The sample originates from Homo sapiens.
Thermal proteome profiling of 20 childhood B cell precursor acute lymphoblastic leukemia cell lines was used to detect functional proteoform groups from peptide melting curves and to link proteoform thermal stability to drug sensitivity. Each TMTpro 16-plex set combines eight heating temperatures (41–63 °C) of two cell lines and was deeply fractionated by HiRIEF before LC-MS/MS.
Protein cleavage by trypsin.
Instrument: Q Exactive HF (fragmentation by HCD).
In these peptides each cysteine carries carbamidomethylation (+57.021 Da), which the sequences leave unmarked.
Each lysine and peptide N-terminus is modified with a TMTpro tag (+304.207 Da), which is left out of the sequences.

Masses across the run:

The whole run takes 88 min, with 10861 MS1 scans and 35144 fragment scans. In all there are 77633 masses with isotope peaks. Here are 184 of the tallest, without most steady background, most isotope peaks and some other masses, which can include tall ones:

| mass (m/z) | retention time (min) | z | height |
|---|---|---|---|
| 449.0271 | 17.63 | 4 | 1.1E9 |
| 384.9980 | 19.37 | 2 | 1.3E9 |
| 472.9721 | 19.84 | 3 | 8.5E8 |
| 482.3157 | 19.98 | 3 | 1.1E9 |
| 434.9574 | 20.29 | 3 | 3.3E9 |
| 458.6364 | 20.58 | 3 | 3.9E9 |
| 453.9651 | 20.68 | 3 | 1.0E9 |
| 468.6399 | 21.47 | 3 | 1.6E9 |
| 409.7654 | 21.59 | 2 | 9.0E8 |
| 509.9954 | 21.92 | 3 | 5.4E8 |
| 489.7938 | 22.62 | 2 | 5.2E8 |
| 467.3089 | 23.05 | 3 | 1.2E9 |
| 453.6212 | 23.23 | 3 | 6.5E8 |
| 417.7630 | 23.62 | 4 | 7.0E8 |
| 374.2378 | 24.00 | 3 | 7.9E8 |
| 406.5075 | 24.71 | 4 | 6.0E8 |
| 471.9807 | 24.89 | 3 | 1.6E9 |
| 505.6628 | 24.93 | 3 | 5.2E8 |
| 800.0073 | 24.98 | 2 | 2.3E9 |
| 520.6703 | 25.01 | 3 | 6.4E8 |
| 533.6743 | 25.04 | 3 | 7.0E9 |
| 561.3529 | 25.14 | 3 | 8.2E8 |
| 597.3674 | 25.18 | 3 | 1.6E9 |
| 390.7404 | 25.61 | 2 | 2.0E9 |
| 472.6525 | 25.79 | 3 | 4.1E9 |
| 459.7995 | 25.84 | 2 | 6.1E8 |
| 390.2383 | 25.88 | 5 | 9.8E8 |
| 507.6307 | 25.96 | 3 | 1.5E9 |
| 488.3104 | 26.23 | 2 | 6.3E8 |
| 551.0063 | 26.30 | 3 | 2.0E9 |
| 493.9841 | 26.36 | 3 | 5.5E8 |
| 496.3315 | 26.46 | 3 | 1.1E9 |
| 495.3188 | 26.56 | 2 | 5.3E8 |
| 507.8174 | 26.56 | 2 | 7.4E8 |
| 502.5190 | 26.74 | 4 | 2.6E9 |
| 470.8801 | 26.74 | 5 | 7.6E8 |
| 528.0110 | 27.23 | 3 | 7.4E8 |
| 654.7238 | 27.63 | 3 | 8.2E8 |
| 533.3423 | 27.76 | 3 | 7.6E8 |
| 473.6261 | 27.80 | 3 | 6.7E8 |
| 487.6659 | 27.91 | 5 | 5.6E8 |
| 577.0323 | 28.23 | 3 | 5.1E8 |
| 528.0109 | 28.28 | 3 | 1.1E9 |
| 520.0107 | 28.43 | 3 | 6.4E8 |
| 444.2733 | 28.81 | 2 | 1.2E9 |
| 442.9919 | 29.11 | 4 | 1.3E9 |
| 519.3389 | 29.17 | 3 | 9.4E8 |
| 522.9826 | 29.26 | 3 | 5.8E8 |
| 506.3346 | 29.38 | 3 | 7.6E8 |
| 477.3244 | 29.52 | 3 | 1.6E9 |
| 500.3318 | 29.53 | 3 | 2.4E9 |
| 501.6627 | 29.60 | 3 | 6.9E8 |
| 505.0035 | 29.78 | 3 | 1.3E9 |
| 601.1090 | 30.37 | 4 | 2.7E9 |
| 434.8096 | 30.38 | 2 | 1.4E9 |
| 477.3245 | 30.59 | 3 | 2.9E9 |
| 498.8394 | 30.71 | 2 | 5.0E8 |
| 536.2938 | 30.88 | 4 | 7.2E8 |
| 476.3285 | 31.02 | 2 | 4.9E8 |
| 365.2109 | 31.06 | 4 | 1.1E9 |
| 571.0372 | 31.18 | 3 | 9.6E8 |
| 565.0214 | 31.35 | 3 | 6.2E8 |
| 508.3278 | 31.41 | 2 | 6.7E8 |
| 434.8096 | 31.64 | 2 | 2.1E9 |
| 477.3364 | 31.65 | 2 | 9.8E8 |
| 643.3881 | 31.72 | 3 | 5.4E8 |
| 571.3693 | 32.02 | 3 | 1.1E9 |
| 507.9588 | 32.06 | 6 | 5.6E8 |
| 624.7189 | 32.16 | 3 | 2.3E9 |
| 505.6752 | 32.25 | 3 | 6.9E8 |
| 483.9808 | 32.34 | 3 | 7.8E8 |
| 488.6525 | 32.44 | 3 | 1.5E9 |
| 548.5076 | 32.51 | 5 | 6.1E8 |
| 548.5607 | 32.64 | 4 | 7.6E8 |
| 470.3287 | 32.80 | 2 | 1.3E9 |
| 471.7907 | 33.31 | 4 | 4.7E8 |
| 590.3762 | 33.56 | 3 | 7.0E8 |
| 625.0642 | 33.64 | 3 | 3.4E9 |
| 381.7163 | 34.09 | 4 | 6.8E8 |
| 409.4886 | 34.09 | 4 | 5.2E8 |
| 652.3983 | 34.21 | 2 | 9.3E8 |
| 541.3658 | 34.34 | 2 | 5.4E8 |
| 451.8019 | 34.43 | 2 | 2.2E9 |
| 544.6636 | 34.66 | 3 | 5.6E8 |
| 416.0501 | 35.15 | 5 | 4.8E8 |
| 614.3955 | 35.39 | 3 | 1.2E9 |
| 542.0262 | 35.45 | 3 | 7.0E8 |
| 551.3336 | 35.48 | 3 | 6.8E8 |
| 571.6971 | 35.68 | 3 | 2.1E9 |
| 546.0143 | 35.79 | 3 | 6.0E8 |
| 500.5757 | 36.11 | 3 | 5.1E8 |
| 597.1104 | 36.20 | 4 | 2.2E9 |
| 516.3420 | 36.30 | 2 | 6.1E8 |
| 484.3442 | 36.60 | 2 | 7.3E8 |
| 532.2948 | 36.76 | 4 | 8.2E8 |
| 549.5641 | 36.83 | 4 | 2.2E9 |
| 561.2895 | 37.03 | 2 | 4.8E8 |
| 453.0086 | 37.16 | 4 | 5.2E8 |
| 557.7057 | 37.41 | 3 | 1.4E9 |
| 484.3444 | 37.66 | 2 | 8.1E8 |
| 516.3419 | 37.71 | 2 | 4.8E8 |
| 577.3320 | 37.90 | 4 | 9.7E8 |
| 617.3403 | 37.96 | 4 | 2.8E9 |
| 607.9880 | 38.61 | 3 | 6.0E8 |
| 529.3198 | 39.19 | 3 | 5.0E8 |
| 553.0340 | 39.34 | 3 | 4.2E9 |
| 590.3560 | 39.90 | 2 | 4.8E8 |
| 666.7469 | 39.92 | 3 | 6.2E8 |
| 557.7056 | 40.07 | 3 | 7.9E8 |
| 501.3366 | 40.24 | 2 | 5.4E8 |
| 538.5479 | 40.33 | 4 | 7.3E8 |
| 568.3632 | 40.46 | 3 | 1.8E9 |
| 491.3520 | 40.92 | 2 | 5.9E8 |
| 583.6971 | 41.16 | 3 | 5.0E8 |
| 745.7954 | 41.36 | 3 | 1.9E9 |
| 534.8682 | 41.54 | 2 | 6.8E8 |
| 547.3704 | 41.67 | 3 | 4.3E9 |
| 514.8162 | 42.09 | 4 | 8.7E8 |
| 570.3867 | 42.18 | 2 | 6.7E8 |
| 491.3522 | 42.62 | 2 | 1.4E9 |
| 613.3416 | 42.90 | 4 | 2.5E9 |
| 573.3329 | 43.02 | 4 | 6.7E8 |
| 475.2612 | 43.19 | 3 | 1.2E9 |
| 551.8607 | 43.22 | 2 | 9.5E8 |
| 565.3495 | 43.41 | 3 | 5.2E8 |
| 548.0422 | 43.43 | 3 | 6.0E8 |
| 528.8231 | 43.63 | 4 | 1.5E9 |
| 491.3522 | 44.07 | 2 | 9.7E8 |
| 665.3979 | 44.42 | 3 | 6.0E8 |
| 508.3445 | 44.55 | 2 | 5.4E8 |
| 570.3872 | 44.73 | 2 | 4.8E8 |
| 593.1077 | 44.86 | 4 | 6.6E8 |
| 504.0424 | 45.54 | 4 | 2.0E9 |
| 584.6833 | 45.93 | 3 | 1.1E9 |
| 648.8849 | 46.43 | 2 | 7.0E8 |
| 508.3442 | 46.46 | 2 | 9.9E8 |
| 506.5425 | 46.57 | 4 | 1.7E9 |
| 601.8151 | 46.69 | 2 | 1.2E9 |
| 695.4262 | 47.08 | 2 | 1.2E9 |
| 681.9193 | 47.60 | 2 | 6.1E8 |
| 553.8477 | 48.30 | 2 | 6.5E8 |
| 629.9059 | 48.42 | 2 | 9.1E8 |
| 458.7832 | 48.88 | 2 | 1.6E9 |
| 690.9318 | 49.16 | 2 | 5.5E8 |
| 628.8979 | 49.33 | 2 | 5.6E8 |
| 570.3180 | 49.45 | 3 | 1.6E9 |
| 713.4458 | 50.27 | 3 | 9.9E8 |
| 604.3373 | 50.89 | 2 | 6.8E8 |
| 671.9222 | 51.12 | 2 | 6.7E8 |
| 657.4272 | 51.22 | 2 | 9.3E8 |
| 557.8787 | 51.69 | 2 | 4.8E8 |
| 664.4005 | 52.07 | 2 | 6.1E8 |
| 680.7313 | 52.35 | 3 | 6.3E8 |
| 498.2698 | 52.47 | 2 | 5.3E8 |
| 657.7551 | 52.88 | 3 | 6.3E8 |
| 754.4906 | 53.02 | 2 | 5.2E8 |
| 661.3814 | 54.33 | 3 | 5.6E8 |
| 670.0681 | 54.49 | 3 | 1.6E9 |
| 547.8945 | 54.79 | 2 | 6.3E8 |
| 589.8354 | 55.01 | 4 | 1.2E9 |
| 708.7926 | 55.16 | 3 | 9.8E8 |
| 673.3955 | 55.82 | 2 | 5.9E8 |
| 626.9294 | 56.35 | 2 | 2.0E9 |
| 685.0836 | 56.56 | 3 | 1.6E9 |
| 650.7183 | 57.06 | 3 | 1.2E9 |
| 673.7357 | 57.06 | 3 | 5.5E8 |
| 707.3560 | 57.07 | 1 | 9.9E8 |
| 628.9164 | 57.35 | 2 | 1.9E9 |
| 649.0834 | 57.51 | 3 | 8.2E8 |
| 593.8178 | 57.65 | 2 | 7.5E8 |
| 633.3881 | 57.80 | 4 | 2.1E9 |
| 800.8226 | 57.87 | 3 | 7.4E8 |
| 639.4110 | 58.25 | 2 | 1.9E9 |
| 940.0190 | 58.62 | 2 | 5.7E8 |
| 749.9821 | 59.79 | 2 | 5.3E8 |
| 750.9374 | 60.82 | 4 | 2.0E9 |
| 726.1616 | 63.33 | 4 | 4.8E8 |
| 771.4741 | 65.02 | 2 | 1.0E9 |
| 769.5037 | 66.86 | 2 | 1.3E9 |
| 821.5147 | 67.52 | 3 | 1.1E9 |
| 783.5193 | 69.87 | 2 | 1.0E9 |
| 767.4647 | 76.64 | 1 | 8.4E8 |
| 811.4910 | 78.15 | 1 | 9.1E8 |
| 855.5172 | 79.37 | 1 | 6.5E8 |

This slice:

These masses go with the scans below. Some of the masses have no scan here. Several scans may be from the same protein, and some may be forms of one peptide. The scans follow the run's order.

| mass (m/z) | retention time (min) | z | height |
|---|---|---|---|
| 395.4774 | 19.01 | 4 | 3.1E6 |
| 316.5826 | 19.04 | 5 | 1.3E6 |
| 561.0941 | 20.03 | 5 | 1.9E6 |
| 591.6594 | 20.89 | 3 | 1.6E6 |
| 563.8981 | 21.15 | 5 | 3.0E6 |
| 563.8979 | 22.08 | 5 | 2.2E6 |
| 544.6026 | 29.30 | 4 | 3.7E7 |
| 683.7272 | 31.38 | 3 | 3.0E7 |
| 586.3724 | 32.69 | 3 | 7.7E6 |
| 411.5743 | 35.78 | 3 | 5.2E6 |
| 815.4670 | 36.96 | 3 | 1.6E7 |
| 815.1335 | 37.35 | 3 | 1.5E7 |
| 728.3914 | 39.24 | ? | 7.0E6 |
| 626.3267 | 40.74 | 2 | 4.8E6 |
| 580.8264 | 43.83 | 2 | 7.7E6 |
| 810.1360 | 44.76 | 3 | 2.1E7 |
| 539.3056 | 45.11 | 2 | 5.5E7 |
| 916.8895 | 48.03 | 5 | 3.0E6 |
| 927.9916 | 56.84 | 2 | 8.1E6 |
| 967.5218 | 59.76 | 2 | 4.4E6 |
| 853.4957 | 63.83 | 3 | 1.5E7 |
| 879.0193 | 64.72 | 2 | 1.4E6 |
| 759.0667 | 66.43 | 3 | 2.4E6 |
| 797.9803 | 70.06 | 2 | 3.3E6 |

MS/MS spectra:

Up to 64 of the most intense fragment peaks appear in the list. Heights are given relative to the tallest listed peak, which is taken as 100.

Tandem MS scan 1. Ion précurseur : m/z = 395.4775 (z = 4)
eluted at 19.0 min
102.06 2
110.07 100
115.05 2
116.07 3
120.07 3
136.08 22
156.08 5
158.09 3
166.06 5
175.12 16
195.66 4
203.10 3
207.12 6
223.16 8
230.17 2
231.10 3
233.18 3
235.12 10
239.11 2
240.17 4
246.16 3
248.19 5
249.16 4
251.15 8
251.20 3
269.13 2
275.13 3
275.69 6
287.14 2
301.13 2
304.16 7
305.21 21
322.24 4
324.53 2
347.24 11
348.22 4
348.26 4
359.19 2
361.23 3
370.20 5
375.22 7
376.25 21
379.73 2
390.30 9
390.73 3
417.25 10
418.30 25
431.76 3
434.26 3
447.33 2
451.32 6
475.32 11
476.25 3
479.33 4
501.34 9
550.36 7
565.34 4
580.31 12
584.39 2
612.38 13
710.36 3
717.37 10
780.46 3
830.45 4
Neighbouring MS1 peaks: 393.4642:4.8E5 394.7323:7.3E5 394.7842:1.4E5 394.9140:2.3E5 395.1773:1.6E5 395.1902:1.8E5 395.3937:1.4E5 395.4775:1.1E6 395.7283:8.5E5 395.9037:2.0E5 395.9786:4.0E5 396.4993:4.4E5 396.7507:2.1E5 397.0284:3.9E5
Assigned peaks: 175.12 y1, 304.16 y2, 417.25 y3, 580.31 y4, 717.37 y5, 359.19 y5++, 830.45 y6, 376.25 b1, 475.32 b2, 612.38 b3, 375.22 b4++, 431.76 b5++, 158.09 y1-NH3, 287.14 y2-NH3, 348.26 a1, 447.33 a2, 584.39 a3, 223.16 HL-CO internal, 251.15 HL internal, 275.13 HH internal, 301.13 HY internal, 102.06 imm(E), 110.07 imm(H), 136.08 imm(Y), 305.21 tag ion
Candidates:
1. AVHHLHYIER 99%
From: Small ribosomal subunit protein uS5m (MRPS5, P82675)

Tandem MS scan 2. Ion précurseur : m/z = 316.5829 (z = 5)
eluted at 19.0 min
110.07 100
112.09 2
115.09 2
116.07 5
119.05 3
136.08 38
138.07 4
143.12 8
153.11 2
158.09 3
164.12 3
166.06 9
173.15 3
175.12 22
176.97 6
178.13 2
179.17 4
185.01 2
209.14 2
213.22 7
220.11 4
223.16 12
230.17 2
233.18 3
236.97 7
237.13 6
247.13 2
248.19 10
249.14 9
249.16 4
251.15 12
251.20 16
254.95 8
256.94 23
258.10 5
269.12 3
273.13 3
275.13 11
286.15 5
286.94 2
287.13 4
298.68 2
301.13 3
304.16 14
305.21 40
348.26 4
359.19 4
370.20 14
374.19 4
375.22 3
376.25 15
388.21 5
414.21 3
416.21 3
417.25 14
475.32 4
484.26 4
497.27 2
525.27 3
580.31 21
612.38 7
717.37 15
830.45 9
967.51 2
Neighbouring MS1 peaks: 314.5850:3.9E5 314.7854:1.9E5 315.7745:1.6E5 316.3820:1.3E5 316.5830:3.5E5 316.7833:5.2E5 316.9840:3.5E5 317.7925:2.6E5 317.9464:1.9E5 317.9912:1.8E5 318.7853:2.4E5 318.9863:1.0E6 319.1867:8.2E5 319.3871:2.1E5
The same neutral mass as scan 1, in a different charge state and at about the same time. Shared peaks include that scan's b4++, y1, y2, y3, y4, y5, y5++ and y6.
Assigned peaks: 175.12 y1, 304.16 y2, 417.25 y3, 580.31 y4, 717.37 y5, 359.19 y5++, 830.45 y6, 967.51 y7, 484.26 y7++, 376.25 b1, 475.32 b2, 612.38 b3, 375.22 b4++, 158.09 y1-NH3, 286.15 y2-H2O, 287.13 y2-NH3, 348.26 a1, 209.14 VH-CO internal, 223.16 HL-CO internal, 237.13 VH internal, 247.13 HH-CO internal, 251.15 HL internal, 273.13 HY-CO internal, 275.13 HH internal, 301.13 HY internal, 374.19 VHH internal, 388.21 HHL internal, 414.21 LHY internal, 525.27 HHLH internal, 110.07 imm(H), 112.09 imm(R-NH3), 136.08 imm(Y), 305.21 tag ion
Candidates:
1. AVHHLHYIER 99%
From: Small ribosomal subunit protein uS5m (MRPS5, P82675)

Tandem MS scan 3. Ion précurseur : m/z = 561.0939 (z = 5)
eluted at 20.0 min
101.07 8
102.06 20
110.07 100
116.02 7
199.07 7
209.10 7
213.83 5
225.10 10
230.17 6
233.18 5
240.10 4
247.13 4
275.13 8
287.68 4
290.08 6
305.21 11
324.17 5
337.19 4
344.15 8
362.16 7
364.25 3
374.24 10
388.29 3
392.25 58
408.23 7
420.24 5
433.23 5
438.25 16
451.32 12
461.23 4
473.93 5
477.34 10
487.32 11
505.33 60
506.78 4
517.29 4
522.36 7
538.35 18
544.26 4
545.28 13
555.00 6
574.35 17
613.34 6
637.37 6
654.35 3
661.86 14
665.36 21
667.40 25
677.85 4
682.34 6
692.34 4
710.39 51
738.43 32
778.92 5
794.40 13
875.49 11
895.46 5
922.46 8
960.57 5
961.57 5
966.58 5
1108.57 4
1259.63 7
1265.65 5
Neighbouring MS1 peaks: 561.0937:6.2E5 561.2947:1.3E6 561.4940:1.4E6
Assigned peaks: 451.32 y1, 538.35 y2, 667.40 y3, 738.43 y4, 875.49 y5, 438.25 y5++, 506.78 y6++, 613.34 y9++, 661.86 y10++, 710.39 y11++, 473.93 y11+++, 778.92 y12++, 392.25 b1, 505.33 b2, 665.36 b3, 794.40 b4, 922.46 b5, 1108.57 b7, 895.46 b14++, 487.32 b2-H2O, 364.25 a1, 477.34 a2, 637.37 a3, 209.10 AH internal, 225.10 SH internal, 247.13 HH-CO internal, 275.13 HH internal, 290.08 CE internal, 324.17 VSH internal, 337.19 PPAA internal, 344.15 SHH-H2O internal, 362.16 SHH internal, 408.23 PPAAA internal, 461.23 VSHH internal, 545.28 PPAAAH internal, 101.07 imm(Q), 102.06 imm(E), 110.07 imm(H), 305.21 tag ion
Candidates:
1. SLCEQVSHHPPAAAHHAESK 99%
From: Oxysterol-binding protein 1 (OSBP, P22059)

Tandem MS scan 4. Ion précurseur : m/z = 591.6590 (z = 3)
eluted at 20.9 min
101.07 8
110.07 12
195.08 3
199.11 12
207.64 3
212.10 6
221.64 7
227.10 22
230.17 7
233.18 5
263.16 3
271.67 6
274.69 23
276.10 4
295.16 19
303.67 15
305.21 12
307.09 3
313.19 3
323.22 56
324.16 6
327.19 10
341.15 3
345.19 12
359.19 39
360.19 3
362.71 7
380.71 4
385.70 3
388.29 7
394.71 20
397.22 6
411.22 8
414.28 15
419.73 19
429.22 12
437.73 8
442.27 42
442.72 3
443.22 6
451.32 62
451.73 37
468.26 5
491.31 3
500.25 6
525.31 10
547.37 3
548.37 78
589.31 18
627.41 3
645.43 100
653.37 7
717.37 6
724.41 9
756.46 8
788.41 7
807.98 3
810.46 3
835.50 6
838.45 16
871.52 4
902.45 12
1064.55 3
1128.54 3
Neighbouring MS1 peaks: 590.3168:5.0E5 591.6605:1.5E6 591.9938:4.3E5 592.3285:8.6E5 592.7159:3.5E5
Assigned peaks: 451.32 y1, 548.37 y2, 274.69 y2++, 645.43 y3, 323.22 y3++, 871.52 y5, 442.27 b1, 221.64 b1++, 589.31 b2, 295.16 b2++, 717.37 b3, 359.19 b3++, 788.41 b4, 394.71 b4++, 902.45 b5, 451.73 b5++, 500.25 b6++, 1128.54 b7, 627.41 y3-H2O, 756.46 y4-H2O, 525.31 b2-CH4SO, 653.37 b3-CH4SO, 724.41 b4-CH4SO, 385.70 b4-H2O++, 838.45 b5-CH4SO, 442.72 b5-H2O++, 443.22 b5-NH3++, 1064.55 b7-CH4SO, 414.28 a1, 199.11 PE-CO internal, 212.10 NP internal, 227.10 PE internal, 276.10 M(+15.99)Q internal, 324.16 PEP internal, 341.15 NPE internal, 101.07 imm(Q), 110.07 imm(H), 305.21 tag ion
Candidates:
1. HM(+15.99)QANPEPPK 99%
From: Ras suppressor protein 1 (RSU1, Q15404)

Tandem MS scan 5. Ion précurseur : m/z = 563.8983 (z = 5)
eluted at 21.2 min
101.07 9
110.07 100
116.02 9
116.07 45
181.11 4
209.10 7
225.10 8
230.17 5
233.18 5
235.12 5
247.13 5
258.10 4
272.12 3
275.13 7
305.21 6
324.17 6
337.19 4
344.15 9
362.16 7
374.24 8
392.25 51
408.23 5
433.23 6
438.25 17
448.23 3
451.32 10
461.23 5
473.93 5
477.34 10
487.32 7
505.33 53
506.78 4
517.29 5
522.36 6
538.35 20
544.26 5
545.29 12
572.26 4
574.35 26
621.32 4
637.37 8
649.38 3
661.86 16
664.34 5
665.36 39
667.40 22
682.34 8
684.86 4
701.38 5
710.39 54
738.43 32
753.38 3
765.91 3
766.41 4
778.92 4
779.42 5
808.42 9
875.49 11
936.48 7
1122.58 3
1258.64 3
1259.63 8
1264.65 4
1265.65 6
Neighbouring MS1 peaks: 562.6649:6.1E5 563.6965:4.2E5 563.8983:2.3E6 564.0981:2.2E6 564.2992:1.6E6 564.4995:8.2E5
Compared with scan 3, the neutral mass is about 14.02 Da heavier. Shared peaks include that scan's y4, y5, y5++, y6++, y10++, y11++, y11+++ and y12++. Shifted by that mass: that scan's b4 to 808.42, b5 to 936.48, b7 to 1122.58.
Assigned peaks: 451.32 y1, 538.35 y2, 667.40 y3, 738.43 y4, 875.49 y5, 438.25 y5++, 506.78 y6++, 661.86 y10++, 710.39 y11++, 473.93 y11+++, 778.92 y12++, 392.25 b1, 505.33 b2, 665.36 b3, 808.42 b4, 936.48 b5, 1122.58 b7, 1259.63 b8, 649.38 y3-H2O, 701.38 y11-H2O++, 487.32 b2-H2O, 621.32 b8-H2O++, 477.34 a2, 637.37 a3, 181.11 AH-CO internal, 209.10 AH internal, 225.10 SH internal, 235.12 HP internal, 247.13 HH-CO internal, 272.12 E(+14.02)Q internal, 275.13 HH internal, 324.17 VSH internal, 337.19 PPAA internal, 344.15 SHH-H2O internal, 362.16 SHH internal, 408.23 PPAAA internal, 448.23 PAAAH internal, 461.23 VSHH internal, 545.29 PPAAAH internal, 101.07 imm(Q), 110.07 imm(H), 305.21 tag ion, 779.42 y12++ isotope
Candidates:
1. SLCE(+14.02)QVSHHPPAAAHHAESK 90%
From: Oxysterol-binding protein 1 (OSBP, P22059)

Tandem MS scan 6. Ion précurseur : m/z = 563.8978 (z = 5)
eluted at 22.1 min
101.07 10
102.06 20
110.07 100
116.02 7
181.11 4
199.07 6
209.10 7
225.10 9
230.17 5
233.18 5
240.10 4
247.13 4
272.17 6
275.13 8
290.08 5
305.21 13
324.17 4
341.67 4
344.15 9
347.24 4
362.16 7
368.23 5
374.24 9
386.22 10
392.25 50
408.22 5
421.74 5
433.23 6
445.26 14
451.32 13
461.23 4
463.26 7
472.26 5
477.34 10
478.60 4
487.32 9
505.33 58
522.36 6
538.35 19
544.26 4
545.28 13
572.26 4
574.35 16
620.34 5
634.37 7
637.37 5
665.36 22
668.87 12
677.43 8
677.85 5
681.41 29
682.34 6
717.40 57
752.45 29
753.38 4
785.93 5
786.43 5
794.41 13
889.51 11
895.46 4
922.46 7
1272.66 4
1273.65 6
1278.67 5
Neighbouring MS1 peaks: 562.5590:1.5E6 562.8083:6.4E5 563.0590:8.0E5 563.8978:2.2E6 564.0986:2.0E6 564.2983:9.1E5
The same precursor as scan 5. A modification may sit on another residue here, which would move the fragments between the two sites. Shared peaks include scan 5's b1, b2, b3, y1 and y2.
Assigned peaks: 451.32 y1, 538.35 y2, 681.41 y3, 752.45 y4, 889.51 y5, 445.26 y5++, 620.34 y9++, 668.87 y10++, 717.40 y11++, 478.60 y11+++, 785.93 y12++, 392.25 b1, 505.33 b2, 665.36 b3, 794.41 b4, 922.46 b5, 895.46 b14++, 487.32 b2-H2O, 477.34 a2, 637.37 a3, 181.11 AH-CO internal, 209.10 AH internal, 225.10 SH internal, 247.13 HH-CO internal, 275.13 HH internal, 290.08 CE internal, 324.17 VSH internal, 344.15 SHH-H2O internal, 362.16 SHH internal, 408.22 PPAAA internal, 461.23 VSHH internal, 545.28 PPAAAH internal, 101.07 imm(Q), 102.06 imm(E), 110.07 imm(H), 305.21 tag ion, 786.43 y12++ isotope
Candidates:
1. SLCEQVSHHPPAAAHHAE(+14.02)SK 90%
From: Oxysterol-binding protein 1 (OSBP, P22059)

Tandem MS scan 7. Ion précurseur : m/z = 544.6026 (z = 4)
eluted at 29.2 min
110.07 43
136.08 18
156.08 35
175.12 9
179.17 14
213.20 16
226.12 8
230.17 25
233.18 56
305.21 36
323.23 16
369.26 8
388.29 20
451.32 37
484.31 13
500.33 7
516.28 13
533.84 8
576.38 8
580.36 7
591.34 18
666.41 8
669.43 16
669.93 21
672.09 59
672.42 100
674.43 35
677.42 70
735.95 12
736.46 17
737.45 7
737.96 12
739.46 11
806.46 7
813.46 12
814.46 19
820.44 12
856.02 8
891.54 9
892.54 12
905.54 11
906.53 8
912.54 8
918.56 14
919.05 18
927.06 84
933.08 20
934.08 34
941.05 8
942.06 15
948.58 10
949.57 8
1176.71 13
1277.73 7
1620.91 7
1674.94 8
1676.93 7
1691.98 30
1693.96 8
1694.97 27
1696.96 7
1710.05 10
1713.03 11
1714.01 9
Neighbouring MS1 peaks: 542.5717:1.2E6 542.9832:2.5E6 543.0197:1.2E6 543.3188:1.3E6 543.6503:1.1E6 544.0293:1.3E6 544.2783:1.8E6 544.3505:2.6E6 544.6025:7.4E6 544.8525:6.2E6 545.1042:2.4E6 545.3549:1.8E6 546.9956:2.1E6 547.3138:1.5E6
Assigned peaks: 451.32 y1, 580.36 y2, 677.42 y3, 669.43 y6++, 369.26 b1++, 484.31 b3++, 533.84 b4++, 500.33 b5+++, 305.21 tag ion, 669.93 y6++ isotope
Candidates:
1. KTEVKPEK 90%
From: Ubiquitin carboxyl-terminal hydrolase 8 (USP8, P40818)

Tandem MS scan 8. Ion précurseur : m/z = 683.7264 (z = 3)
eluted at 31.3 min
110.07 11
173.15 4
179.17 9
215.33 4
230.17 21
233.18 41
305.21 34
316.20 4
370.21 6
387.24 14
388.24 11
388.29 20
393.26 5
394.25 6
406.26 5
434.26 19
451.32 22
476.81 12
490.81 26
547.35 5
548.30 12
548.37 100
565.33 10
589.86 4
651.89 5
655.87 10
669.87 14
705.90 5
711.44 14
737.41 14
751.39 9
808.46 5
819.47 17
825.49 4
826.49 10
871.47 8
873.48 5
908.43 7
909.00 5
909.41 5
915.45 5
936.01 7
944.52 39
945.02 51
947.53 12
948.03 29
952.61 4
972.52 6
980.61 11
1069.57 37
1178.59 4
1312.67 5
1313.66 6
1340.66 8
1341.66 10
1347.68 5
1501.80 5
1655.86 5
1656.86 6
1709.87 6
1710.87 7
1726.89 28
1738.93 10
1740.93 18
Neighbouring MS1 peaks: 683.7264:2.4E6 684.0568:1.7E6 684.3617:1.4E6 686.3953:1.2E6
Assigned peaks: 451.32 y1, 548.37 y2, 711.44 y3, 871.47 y4, 972.52 y5, 1069.57 y6, 808.46 y8++, 434.26 b1, 548.30 b2, 980.61 b3, 490.81 b3++, 589.86 b5++, 669.87 b6++, 1501.80 b7, 406.26 a1, 952.61 a3, 305.21 tag ion
Candidates:
1. ENKPTCYPK 99%
From: Ubiquitin carboxyl-terminal hydrolase 8 (USP8, P40818)

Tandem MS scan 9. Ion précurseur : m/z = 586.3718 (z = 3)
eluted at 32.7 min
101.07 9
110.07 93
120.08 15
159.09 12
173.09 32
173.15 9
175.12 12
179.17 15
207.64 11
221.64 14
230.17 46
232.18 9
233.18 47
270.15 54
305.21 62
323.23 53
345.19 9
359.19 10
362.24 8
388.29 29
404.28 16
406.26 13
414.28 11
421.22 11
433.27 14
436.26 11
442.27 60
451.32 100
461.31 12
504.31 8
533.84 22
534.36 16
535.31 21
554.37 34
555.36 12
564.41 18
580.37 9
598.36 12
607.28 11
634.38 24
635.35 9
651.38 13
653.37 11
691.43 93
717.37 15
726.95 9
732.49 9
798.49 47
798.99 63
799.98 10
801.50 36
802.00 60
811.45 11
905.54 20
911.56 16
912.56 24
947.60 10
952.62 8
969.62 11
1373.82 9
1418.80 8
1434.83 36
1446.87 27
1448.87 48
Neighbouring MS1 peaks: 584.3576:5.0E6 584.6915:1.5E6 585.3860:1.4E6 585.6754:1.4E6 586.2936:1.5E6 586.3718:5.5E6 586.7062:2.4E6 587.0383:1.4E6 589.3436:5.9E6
Assigned peaks: 451.32 y1, 691.43 y3, 406.26 b1, 535.31 b2, 634.38 b3, 533.84 b4++, 580.37 precursor-H2O+++, 305.21 tag ion
Candidates:
1. TEVKPE(+14.02)K 75%
From: Ubiquitin carboxyl-terminal hydrolase 8 (USP8, P40818), if the peptide is right

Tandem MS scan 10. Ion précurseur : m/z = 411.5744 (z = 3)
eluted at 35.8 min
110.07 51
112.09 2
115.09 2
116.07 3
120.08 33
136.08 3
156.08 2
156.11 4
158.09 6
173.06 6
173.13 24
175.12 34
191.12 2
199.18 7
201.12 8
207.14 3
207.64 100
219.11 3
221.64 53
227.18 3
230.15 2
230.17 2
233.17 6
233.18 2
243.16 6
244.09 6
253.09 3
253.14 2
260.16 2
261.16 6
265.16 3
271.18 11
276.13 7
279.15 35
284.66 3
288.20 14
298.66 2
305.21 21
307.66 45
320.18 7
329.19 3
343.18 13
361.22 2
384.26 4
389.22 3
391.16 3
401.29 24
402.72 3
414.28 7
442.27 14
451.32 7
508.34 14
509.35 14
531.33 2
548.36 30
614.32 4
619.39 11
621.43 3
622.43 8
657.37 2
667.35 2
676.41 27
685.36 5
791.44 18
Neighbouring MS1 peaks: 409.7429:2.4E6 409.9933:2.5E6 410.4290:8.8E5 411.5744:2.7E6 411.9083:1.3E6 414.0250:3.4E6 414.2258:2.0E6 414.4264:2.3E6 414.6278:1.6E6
Assigned peaks: 175.12 y1, 288.20 y2, 401.29 y3, 548.36 y4, 619.39 y5, 676.41 y6, 791.44 y7, 442.27 b1, 221.64 b1++, 279.15 b2++, 614.32 b3, 307.66 b3++, 685.36 b4, 343.18 b4++, 158.09 y1-NH3, 271.18 y2-NH3, 384.26 y3-NH3, 531.33 y4-NH3, 298.66 b3-H2O++, 667.35 b4-H2O, 414.28 a1, 657.37 a4, 173.06 DG internal, 191.12 AF-CO internal, 199.18 LI-CO internal, 219.11 AF internal, 227.18 LI internal, 233.17 FL-CO internal, 244.09 DGA internal, 261.16 FL internal, 276.13 GAF internal, 389.22 GAFL internal, 391.16 DGAF internal, 110.07 imm(H), 112.09 imm(R-NH3), 120.08 imm(F), 305.21 tag ion
Candidates:
1. HDGAFLIR 99%
From: Growth factor receptor-bound protein 2 (GRB2, P62993)

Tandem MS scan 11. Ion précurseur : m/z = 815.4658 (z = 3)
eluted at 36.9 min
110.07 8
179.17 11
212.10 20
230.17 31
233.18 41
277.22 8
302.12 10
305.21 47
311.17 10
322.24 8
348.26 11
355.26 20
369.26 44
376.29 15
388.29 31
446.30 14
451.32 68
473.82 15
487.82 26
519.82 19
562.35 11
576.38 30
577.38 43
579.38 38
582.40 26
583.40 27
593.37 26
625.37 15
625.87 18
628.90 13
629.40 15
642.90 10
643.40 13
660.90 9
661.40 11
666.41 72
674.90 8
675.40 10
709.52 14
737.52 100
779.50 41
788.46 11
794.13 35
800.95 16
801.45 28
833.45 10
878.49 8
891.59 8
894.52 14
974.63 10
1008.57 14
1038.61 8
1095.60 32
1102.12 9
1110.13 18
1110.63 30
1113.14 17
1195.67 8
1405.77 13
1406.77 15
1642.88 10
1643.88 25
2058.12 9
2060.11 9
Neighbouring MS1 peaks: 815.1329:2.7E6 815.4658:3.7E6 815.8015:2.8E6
Assigned peaks: 451.32 y1, 579.38 y2, 666.41 y3, 779.50 y4, 894.52 y5, 1008.57 y6, 1095.60 y7, 1405.77 y10, 737.52 b1, 369.26 b1++, 891.59 b3, 446.30 b3++, 519.82 b4++, 625.37 b6++, 674.90 b7++, 562.35 y2-NH3, 1642.88 y13-CH4SO, 974.63 b4-CH4SO, 709.52 a1, 302.12 PGM(+15.99) internal, 311.17 PNV internal, 305.21 tag ion, 625.87 b6++ isotope, 675.40 b7++ isotope, 1406.77 y10 isotope, 1643.88 y13-CH4SO isotope
Candidates:
1. KPGM(+15.99)PNVSNDLSQK with an M+1 precursor 98%
From: Histone acetyltransferase p300 (EP300, Q09472)

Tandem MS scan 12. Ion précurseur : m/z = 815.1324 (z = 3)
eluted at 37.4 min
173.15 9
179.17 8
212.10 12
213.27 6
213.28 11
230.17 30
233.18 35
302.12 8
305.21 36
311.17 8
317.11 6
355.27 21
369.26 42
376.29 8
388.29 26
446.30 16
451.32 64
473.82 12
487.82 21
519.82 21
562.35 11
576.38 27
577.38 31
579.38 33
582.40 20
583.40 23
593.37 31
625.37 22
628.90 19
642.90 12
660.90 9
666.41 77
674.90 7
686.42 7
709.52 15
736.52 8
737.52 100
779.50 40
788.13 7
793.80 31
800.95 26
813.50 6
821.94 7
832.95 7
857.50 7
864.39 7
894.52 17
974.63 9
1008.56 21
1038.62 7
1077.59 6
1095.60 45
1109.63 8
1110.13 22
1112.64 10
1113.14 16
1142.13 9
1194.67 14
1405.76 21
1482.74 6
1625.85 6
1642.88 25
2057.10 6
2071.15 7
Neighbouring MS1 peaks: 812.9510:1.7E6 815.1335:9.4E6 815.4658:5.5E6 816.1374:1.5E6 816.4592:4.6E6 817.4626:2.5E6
Assigned peaks: 451.32 y1, 579.38 y2, 666.41 y3, 779.50 y4, 894.52 y5, 1008.56 y6, 1095.60 y7, 1194.67 y8, 1405.76 y10, 737.52 b1, 369.26 b1++, 446.30 b3++, 1038.62 b4, 519.82 b4++, 625.37 b6++, 674.90 b7++, 832.95 b10++, 562.35 y2-NH3, 1077.59 y7-H2O, 1642.88 y13-CH4SO, 974.63 b4-CH4SO, 709.52 a1, 793.80 precursor-CH4SO+++, 212.10 PN internal, 302.12 PGM(+15.99) internal, 311.17 PNV internal, 317.11 SND internal, 305.21 tag ion
Candidates:
1. KPGM(+15.99)PNVSNDLSQK 99%
From: Histone acetyltransferase p300 (EP300, Q09472)

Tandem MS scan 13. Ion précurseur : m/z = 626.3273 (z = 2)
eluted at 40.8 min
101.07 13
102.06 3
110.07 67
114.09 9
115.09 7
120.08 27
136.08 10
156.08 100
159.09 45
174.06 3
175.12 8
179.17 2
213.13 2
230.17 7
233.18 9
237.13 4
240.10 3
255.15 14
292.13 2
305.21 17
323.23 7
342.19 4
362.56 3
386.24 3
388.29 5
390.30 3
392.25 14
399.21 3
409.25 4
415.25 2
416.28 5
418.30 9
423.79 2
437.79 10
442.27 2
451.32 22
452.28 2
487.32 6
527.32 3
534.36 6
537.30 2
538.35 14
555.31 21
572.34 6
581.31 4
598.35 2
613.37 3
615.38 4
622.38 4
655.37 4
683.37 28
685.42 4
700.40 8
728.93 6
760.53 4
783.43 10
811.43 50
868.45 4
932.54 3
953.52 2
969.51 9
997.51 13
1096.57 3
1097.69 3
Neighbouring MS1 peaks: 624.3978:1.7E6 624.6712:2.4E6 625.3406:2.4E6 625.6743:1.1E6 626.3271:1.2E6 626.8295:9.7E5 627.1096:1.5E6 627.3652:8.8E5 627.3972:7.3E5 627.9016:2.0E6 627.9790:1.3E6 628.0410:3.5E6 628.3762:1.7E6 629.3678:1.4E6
Assigned peaks: 156.08 y1, 255.15 y2, 392.25 b1, 555.31 b2, 683.37 b3, 811.43 b4, 997.51 b5, 1096.57 b6, 237.13 y2-H2O, 537.30 b2-H2O, 527.32 a2, 655.37 a3, 783.43 a4, 969.51 a5, 292.13 YQ internal, 101.07 imm(Q), 110.07 imm(H), 136.08 imm(Y), 159.09 imm(W), 305.21 tag ion
Candidates:
1. SYQQWVH 98%
From: DENN domain-containing protein 1B (DENND1B, Q6P3S1)

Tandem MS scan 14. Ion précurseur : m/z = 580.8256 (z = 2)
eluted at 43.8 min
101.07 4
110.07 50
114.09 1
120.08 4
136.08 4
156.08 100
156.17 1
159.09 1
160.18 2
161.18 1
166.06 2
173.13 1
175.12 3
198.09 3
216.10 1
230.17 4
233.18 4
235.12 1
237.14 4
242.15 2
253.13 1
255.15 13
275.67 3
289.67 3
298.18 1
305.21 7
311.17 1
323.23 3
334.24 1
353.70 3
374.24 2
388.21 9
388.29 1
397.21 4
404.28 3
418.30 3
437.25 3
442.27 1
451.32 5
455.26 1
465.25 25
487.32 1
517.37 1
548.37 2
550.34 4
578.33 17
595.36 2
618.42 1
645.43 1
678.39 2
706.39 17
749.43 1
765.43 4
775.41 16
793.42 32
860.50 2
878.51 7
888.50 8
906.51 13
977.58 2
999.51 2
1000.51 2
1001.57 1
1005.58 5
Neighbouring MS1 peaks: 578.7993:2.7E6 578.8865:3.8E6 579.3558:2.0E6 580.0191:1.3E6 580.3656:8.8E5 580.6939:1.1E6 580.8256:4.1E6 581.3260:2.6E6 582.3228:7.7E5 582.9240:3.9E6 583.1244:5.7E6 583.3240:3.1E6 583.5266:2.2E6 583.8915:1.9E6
Assigned peaks: 156.08 y1, 255.15 y2, 455.26 y4, 465.25 b1, 578.33 b2, 706.39 b3, 793.42 b4, 906.51 b5, 1005.58 b6, 237.14 y2-H2O, 775.41 b4-H2O, 888.50 b5-H2O, 437.25 a1, 550.34 a2, 678.39 a3, 765.43 a4, 878.51 a5, 977.58 a6, 198.09 QS-H2O internal, 216.10 QS internal, 242.15 IQ internal, 101.07 imm(Q), 110.07 imm(H), 305.21 tag ion
Candidates:
1. CIQSLVH 99%
From: Histone acetyltransferase p300 (EP300, Q09472) (or a close relative)

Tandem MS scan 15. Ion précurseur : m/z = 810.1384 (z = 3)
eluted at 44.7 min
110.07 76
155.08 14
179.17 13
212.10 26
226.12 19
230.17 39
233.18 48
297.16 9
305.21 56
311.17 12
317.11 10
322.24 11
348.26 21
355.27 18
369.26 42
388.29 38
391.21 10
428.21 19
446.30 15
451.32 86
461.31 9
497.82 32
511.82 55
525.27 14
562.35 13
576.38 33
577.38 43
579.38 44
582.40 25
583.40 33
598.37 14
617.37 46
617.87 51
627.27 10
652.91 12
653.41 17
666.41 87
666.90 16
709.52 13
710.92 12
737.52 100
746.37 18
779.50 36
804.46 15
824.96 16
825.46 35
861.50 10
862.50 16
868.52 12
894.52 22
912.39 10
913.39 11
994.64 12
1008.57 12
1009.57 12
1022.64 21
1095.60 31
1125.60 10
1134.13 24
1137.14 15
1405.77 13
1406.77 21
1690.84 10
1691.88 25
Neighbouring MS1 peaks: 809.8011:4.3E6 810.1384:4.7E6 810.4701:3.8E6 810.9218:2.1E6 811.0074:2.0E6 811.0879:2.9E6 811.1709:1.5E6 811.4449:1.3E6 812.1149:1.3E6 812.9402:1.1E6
Assigned peaks: 451.32 y1, 579.38 y2, 666.41 y3, 779.50 y4, 894.52 y5, 1008.57 y6, 1095.60 y7, 1405.77 y10, 737.52 b1, 369.26 b1++, 446.30 b3++, 1022.64 b4, 511.82 b4++, 617.37 b6++, 666.90 b7++, 824.96 b10++, 562.35 y2-NH3, 709.52 a1, 994.64 a4, 155.08 PG internal, 212.10 PN internal, 311.17 PNV internal, 317.11 SND internal, 627.27 PNVSND internal, 305.21 tag ion, 617.87 b6++ isotope, 825.46 b10++ isotope, 1009.57 y6 isotope, 1406.77 y10 isotope
Candidates:
1. KPGMPNVSNDLSQK with an M+1 precursor 99%
From: Histone acetyltransferase p300 (EP300, Q09472)

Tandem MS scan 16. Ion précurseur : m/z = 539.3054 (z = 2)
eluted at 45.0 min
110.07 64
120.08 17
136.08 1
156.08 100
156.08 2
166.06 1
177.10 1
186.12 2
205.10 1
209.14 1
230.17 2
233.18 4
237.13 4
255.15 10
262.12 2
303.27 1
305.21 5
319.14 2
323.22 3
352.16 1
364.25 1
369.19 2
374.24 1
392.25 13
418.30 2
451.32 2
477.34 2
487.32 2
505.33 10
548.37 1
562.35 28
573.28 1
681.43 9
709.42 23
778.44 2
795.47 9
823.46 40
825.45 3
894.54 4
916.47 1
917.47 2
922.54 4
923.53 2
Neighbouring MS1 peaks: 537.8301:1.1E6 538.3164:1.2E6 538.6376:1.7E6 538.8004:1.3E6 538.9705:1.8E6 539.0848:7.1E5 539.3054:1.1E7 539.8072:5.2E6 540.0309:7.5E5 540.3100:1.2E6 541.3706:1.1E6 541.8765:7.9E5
Assigned peaks: 156.08 y1, 255.15 y2, 369.19 y3, 573.28 y5, 392.25 b1, 505.33 b2, 562.35 b3, 709.42 b4, 823.46 b5, 922.54 b6, 237.13 y2-H2O, 352.16 y3-NH3, 487.32 b2-H2O, 364.25 a1, 477.34 a2, 681.43 a4, 795.47 a5, 894.54 a6, 177.10 GF-CO internal, 205.10 GF internal, 262.12 FN internal, 319.14 GFN internal, 110.07 imm(H), 120.08 imm(F), 305.21 tag ion
Candidates:
1. SLGFNVH 99%
From: DNA repair protein RAD50 (RAD50, Q92878)

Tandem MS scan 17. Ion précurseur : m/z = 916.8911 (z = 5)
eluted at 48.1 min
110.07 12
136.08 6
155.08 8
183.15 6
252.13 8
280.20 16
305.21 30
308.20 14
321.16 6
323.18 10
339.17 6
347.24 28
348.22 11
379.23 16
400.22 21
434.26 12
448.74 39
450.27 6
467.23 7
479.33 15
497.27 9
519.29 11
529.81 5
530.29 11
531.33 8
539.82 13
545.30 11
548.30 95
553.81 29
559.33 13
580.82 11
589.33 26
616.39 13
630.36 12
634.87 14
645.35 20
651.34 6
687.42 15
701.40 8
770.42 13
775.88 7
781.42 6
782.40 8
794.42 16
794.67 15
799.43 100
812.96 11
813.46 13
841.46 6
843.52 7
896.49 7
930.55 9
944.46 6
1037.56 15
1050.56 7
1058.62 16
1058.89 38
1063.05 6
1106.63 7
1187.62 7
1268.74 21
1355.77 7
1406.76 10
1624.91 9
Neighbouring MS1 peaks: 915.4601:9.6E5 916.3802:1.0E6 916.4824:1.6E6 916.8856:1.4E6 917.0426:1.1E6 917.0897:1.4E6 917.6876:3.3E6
Assigned peaks: 645.35 y5, 323.18 y5++, 434.26 b1, 110.07 imm(H), 136.08 imm(Y), 305.21 tag ion
Candidates:
1. ELSKIPMPVNFN(+0.98)EPLSMLQRLTEDLEYHELLDR with an M+1 precursor 20%
2. ELSKIPMPVN(+0.98)FNEPLSMLQRLTEDLEYHELLDR with an M+1 precursor 15%
3. ELSKIPMPVNFNEPLSMLQRLTEDLEYHELLDR with an M+2 precursor 15%
The 1 Da shift has two readings: isotope or deamidation.
From: Oxysterol-binding protein 1 (OSBP, P22059), if the peptide is right

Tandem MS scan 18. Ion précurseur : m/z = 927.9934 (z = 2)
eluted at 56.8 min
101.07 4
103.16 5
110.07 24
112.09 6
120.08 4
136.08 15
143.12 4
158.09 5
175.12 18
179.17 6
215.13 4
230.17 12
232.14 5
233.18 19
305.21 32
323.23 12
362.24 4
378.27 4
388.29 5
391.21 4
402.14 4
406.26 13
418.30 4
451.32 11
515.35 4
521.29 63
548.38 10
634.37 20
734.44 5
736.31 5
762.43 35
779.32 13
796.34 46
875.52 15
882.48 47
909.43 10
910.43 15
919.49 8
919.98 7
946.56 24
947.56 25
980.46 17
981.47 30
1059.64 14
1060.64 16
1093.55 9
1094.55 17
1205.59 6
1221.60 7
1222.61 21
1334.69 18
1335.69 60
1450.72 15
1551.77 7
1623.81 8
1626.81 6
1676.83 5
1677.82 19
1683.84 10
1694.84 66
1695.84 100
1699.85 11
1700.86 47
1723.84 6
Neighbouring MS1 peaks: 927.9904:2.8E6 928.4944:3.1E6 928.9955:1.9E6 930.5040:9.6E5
Assigned peaks: 175.12 y1, 232.14 y2, 796.34 y7, 909.43 y8, 980.46 y9, 1093.55 y10, 1221.60 y11, 1334.69 y12, 406.26 b1, 521.29 b2, 634.37 b3, 762.43 b4, 875.52 b5, 946.56 b6, 1059.64 b7, 158.09 y1-NH3, 779.32 y7-NH3, 378.27 a1, 734.44 a4, 402.14 PSGC internal, 101.07 imm(Q), 112.09 imm(R-NH3), 136.08 imm(Y), 305.21 tag ion, 947.56 b6 isotope, 1060.64 b7 isotope
Candidates:
1. TDIQIALPSGCYGR 99%
From: Deoxyuridine 5'-triphosphate nucleotidohydrolase, mitochondrial (DUT, P33316)

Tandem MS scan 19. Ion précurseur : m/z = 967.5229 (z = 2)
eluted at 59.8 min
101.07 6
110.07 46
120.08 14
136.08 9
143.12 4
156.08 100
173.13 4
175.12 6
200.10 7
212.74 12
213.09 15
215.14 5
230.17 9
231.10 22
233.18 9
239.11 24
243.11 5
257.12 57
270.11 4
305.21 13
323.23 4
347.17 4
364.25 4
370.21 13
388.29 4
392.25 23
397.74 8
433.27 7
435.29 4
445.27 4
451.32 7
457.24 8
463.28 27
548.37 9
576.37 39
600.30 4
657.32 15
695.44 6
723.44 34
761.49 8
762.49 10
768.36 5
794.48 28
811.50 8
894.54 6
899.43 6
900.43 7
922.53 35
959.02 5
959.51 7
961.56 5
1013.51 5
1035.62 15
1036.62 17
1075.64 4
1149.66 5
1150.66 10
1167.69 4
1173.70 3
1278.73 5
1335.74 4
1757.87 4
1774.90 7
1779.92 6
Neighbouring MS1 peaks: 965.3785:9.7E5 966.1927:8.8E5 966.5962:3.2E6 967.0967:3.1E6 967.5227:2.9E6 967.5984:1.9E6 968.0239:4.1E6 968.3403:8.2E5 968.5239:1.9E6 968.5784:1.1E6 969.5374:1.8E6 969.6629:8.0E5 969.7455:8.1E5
Assigned peaks: -
Candidates: unassigned

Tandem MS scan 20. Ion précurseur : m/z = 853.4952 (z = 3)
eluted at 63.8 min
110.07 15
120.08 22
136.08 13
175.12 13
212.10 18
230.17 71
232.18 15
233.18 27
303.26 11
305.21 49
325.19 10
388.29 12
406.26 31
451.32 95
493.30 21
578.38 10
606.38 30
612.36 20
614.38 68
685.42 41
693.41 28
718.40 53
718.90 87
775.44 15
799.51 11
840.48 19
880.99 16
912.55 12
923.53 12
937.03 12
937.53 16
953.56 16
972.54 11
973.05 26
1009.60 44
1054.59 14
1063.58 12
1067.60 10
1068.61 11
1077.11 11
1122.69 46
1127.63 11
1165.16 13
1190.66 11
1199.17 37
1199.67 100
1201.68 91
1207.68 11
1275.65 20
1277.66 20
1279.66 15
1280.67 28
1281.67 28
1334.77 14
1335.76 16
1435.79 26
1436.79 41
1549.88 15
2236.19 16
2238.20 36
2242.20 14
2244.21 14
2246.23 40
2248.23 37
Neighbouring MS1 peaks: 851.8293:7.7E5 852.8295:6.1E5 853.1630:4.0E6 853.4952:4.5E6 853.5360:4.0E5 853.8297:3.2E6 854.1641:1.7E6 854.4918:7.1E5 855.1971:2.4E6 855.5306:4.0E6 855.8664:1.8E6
Assigned peaks: 451.32 y1, 614.38 y2, 685.42 y3, 912.55 y5, 1009.60 y6, 1122.69 y7, 1334.77 y9, 1077.11 y16++, 406.26 b1, 493.30 b2, 606.38 b3, 693.41 b4, 840.48 b5, 953.56 b6, 1068.61 b7, 1436.79 b10, 718.90 b10++, 1549.88 b11, 775.44 b11++, 880.99 b13++, 937.53 b14++, 973.05 b15++, 1054.59 b16++, 1207.68 b8-NH3, 578.38 a3, 212.10 PN internal, 325.19 LPN internal, 120.08 imm(F), 136.08 imm(Y), 305.21 tag ion, 1335.76 y9 isotope
Candidates:
1. TSLSFLN(+0.98)RPDLPNLAYK 60%
2. TSLSFLNRPDLPNLAYK with an M+1 precursor 15%
The 1 Da shift has two readings: isotope or deamidation.
From: Palmitoyl-protein thioesterase ABHD10, mitochondrial (ABHD10, Q9NUJ1), if the peptide is right

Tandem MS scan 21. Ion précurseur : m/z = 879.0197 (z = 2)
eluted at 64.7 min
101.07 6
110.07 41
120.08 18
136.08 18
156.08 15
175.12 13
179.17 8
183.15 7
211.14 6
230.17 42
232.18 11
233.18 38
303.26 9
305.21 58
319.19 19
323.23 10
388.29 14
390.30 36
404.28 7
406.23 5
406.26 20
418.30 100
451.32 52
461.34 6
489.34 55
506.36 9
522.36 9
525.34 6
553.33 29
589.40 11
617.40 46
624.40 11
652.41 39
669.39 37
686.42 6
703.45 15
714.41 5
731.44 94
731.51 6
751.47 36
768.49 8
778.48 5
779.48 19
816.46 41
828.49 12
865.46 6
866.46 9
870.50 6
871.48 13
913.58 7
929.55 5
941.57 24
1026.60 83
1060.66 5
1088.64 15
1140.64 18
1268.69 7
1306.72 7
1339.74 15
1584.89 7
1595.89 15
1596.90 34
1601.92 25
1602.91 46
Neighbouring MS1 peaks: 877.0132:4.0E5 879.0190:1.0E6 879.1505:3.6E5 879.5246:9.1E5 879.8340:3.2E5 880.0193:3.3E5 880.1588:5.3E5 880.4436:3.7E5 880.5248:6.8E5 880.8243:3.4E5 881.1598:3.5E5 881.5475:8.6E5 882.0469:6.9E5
Assigned peaks: 451.32 y1, 669.39 y2, 816.46 y3, 929.55 y4, 1026.60 y5, 1140.64 y6, 1268.69 y7, 1339.74 y8, 418.30 b1, 489.34 b2, 617.40 b3, 731.44 b4, 828.49 b5, 941.57 b6, 1088.64 b7, 1306.72 b8, 714.41 b4-NH3, 390.30 a1, 461.34 a2, 589.40 a3, 703.45 a4, 913.58 a6, 1060.66 a7, 870.50 precursor-NH3++, 183.15 PL-CO internal, 211.14 PL internal, 101.07 imm(Q), 120.08 imm(F), 305.21 tag ion
Candidates:
1. LAQNPLFW(+31.99)K 90%
From: Protein Hikeshi (HIKESHI, Q53FT3)

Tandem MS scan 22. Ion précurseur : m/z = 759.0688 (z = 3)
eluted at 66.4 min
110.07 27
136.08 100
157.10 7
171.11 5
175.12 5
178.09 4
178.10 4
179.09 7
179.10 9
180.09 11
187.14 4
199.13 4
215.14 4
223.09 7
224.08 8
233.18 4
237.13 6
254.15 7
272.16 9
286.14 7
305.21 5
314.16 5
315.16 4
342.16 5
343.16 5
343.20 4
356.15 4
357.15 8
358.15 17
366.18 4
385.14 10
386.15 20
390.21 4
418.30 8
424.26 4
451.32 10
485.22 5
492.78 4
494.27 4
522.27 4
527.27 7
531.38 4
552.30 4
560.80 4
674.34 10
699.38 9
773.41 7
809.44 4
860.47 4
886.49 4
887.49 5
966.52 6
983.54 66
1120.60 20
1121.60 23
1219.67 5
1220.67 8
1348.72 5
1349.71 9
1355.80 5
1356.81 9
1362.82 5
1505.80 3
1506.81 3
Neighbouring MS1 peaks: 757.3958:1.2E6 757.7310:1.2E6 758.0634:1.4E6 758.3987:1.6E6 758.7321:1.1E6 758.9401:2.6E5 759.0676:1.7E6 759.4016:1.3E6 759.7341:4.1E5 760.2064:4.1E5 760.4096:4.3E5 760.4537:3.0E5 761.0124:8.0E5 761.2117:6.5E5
Assigned peaks: -
Candidates: none found

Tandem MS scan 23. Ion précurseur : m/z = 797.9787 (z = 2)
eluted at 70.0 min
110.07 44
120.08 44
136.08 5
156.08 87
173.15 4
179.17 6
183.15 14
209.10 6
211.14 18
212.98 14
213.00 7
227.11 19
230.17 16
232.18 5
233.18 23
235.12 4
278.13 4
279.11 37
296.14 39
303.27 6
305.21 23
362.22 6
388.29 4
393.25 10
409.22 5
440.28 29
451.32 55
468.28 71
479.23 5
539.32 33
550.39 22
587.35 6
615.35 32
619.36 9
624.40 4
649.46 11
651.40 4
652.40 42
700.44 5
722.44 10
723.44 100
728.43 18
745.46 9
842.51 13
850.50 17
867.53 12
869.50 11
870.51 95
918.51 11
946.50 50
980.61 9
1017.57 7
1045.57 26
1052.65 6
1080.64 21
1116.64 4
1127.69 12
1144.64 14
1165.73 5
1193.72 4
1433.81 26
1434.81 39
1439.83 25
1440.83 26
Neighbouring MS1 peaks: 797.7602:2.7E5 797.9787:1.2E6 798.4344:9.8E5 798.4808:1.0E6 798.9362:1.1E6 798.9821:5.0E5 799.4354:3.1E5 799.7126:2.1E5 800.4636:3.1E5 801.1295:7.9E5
Assigned peaks: 451.32 y1, 550.39 y2, 649.46 y3, 867.53 y4, 980.61 y5, 1127.69 y6, 468.28 b1, 615.35 b2, 728.43 b3, 946.50 b4, 1045.57 b5, 1144.64 b6, 850.50 y4-NH3, 440.28 a1, 587.35 a2, 700.44 a3, 918.51 a4, 1017.57 a5, 1116.64 a6, 479.23 FLW(+31.99) internal, 120.08 imm(F), 136.08 imm(Y), 305.21 tag ion
Candidates:
1. YFLW(+31.99)VVK 90%
From: Growth factor receptor-bound protein 2 (GRB2, P62993)

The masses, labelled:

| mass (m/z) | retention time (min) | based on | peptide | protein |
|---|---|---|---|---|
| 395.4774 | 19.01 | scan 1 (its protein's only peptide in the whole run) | AVHHLHYIER | MRPS5 (rests on one peptide) |
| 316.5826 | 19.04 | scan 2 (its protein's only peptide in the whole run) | AVHHLHYIER | MRPS5 (rests on one peptide) |
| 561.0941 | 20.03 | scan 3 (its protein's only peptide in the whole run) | SLCEQVSHHPPAAAHHAESK | OSBP (rests on one peptide) |
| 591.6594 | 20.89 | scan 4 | HM(+15.99)QANPEPPK | RSU1 |
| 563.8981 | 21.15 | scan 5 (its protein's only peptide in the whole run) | SLCE(+14.02)QVSHHPPAAAHHAESK | OSBP (rests on one peptide) |
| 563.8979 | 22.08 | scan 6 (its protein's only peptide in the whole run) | SLCEQVSHHPPAAAHHAE(+14.02)SK | OSBP (rests on one peptide) |
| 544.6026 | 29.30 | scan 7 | KTEVKPEK | USP8 |
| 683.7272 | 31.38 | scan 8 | ENKPTCYPK | USP8 |
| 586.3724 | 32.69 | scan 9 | TEVKPE(+14.02)K (uncertain) | USP8, if the peptide is right |
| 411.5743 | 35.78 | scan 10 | HDGAFLIR | GRB2 |
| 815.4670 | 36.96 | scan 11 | KPGM(+15.99)PNVSNDLSQK with an M+1 precursor | EP300 |
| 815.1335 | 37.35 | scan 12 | KPGM(+15.99)PNVSNDLSQK | EP300 |
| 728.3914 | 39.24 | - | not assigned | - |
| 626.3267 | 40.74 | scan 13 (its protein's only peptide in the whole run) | SYQQWVH | DENND1B (rests on one peptide) |
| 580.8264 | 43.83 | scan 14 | CIQSLVH | EP300 (or a close relative) |
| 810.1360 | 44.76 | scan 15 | KPGMPNVSNDLSQK with an M+1 precursor | EP300 |
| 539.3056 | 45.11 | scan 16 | SLGFNVH | RAD50 |
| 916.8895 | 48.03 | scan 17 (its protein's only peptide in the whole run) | ELSKIPMPVNFN(+0.98)EPLSMLQRLTEDLEYHELLDR with an M+1 precursor (only a guess) | OSBP, if the peptide is right (rests on one peptide) |
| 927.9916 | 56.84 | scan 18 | TDIQIALPSGCYGR | DUT |
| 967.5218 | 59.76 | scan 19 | not assigned | - |
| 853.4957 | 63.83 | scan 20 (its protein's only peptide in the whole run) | TSLSFLN(+0.98)RPDLPNLAYK (uncertain) | ABHD10, if the peptide is right (rests on one peptide) |
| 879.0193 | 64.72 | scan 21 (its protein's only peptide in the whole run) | LAQNPLFW(+31.99)K | HIKESHI (rests on one peptide) |
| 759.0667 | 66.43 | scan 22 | not assigned | - |
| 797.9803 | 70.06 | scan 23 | YFLW(+31.99)VVK | GRB2 |

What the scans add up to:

- Scans 7 and 8: 2 peptides of Ubiquitin carboxyl-terminal hydrolase 8 (USP8, P40818). These scans cover residues 23-30 and 743-751 of its 1118 residues. Scan 9 may belong here too.
- Scans 10 and 23: 2 peptides of Growth factor receptor-bound protein 2 (GRB2, P62993). These scans cover residues 79-86 and 118-124 of its 217 residues.
- Scans 11, 12, 14 and 15: 2 peptides of Histone acetyltransferase p300 (EP300, Q09472). These scans cover residues 1570-1583 and 1738-1744 of its 2414 residues. 1 of the peptides could also come from a close relative.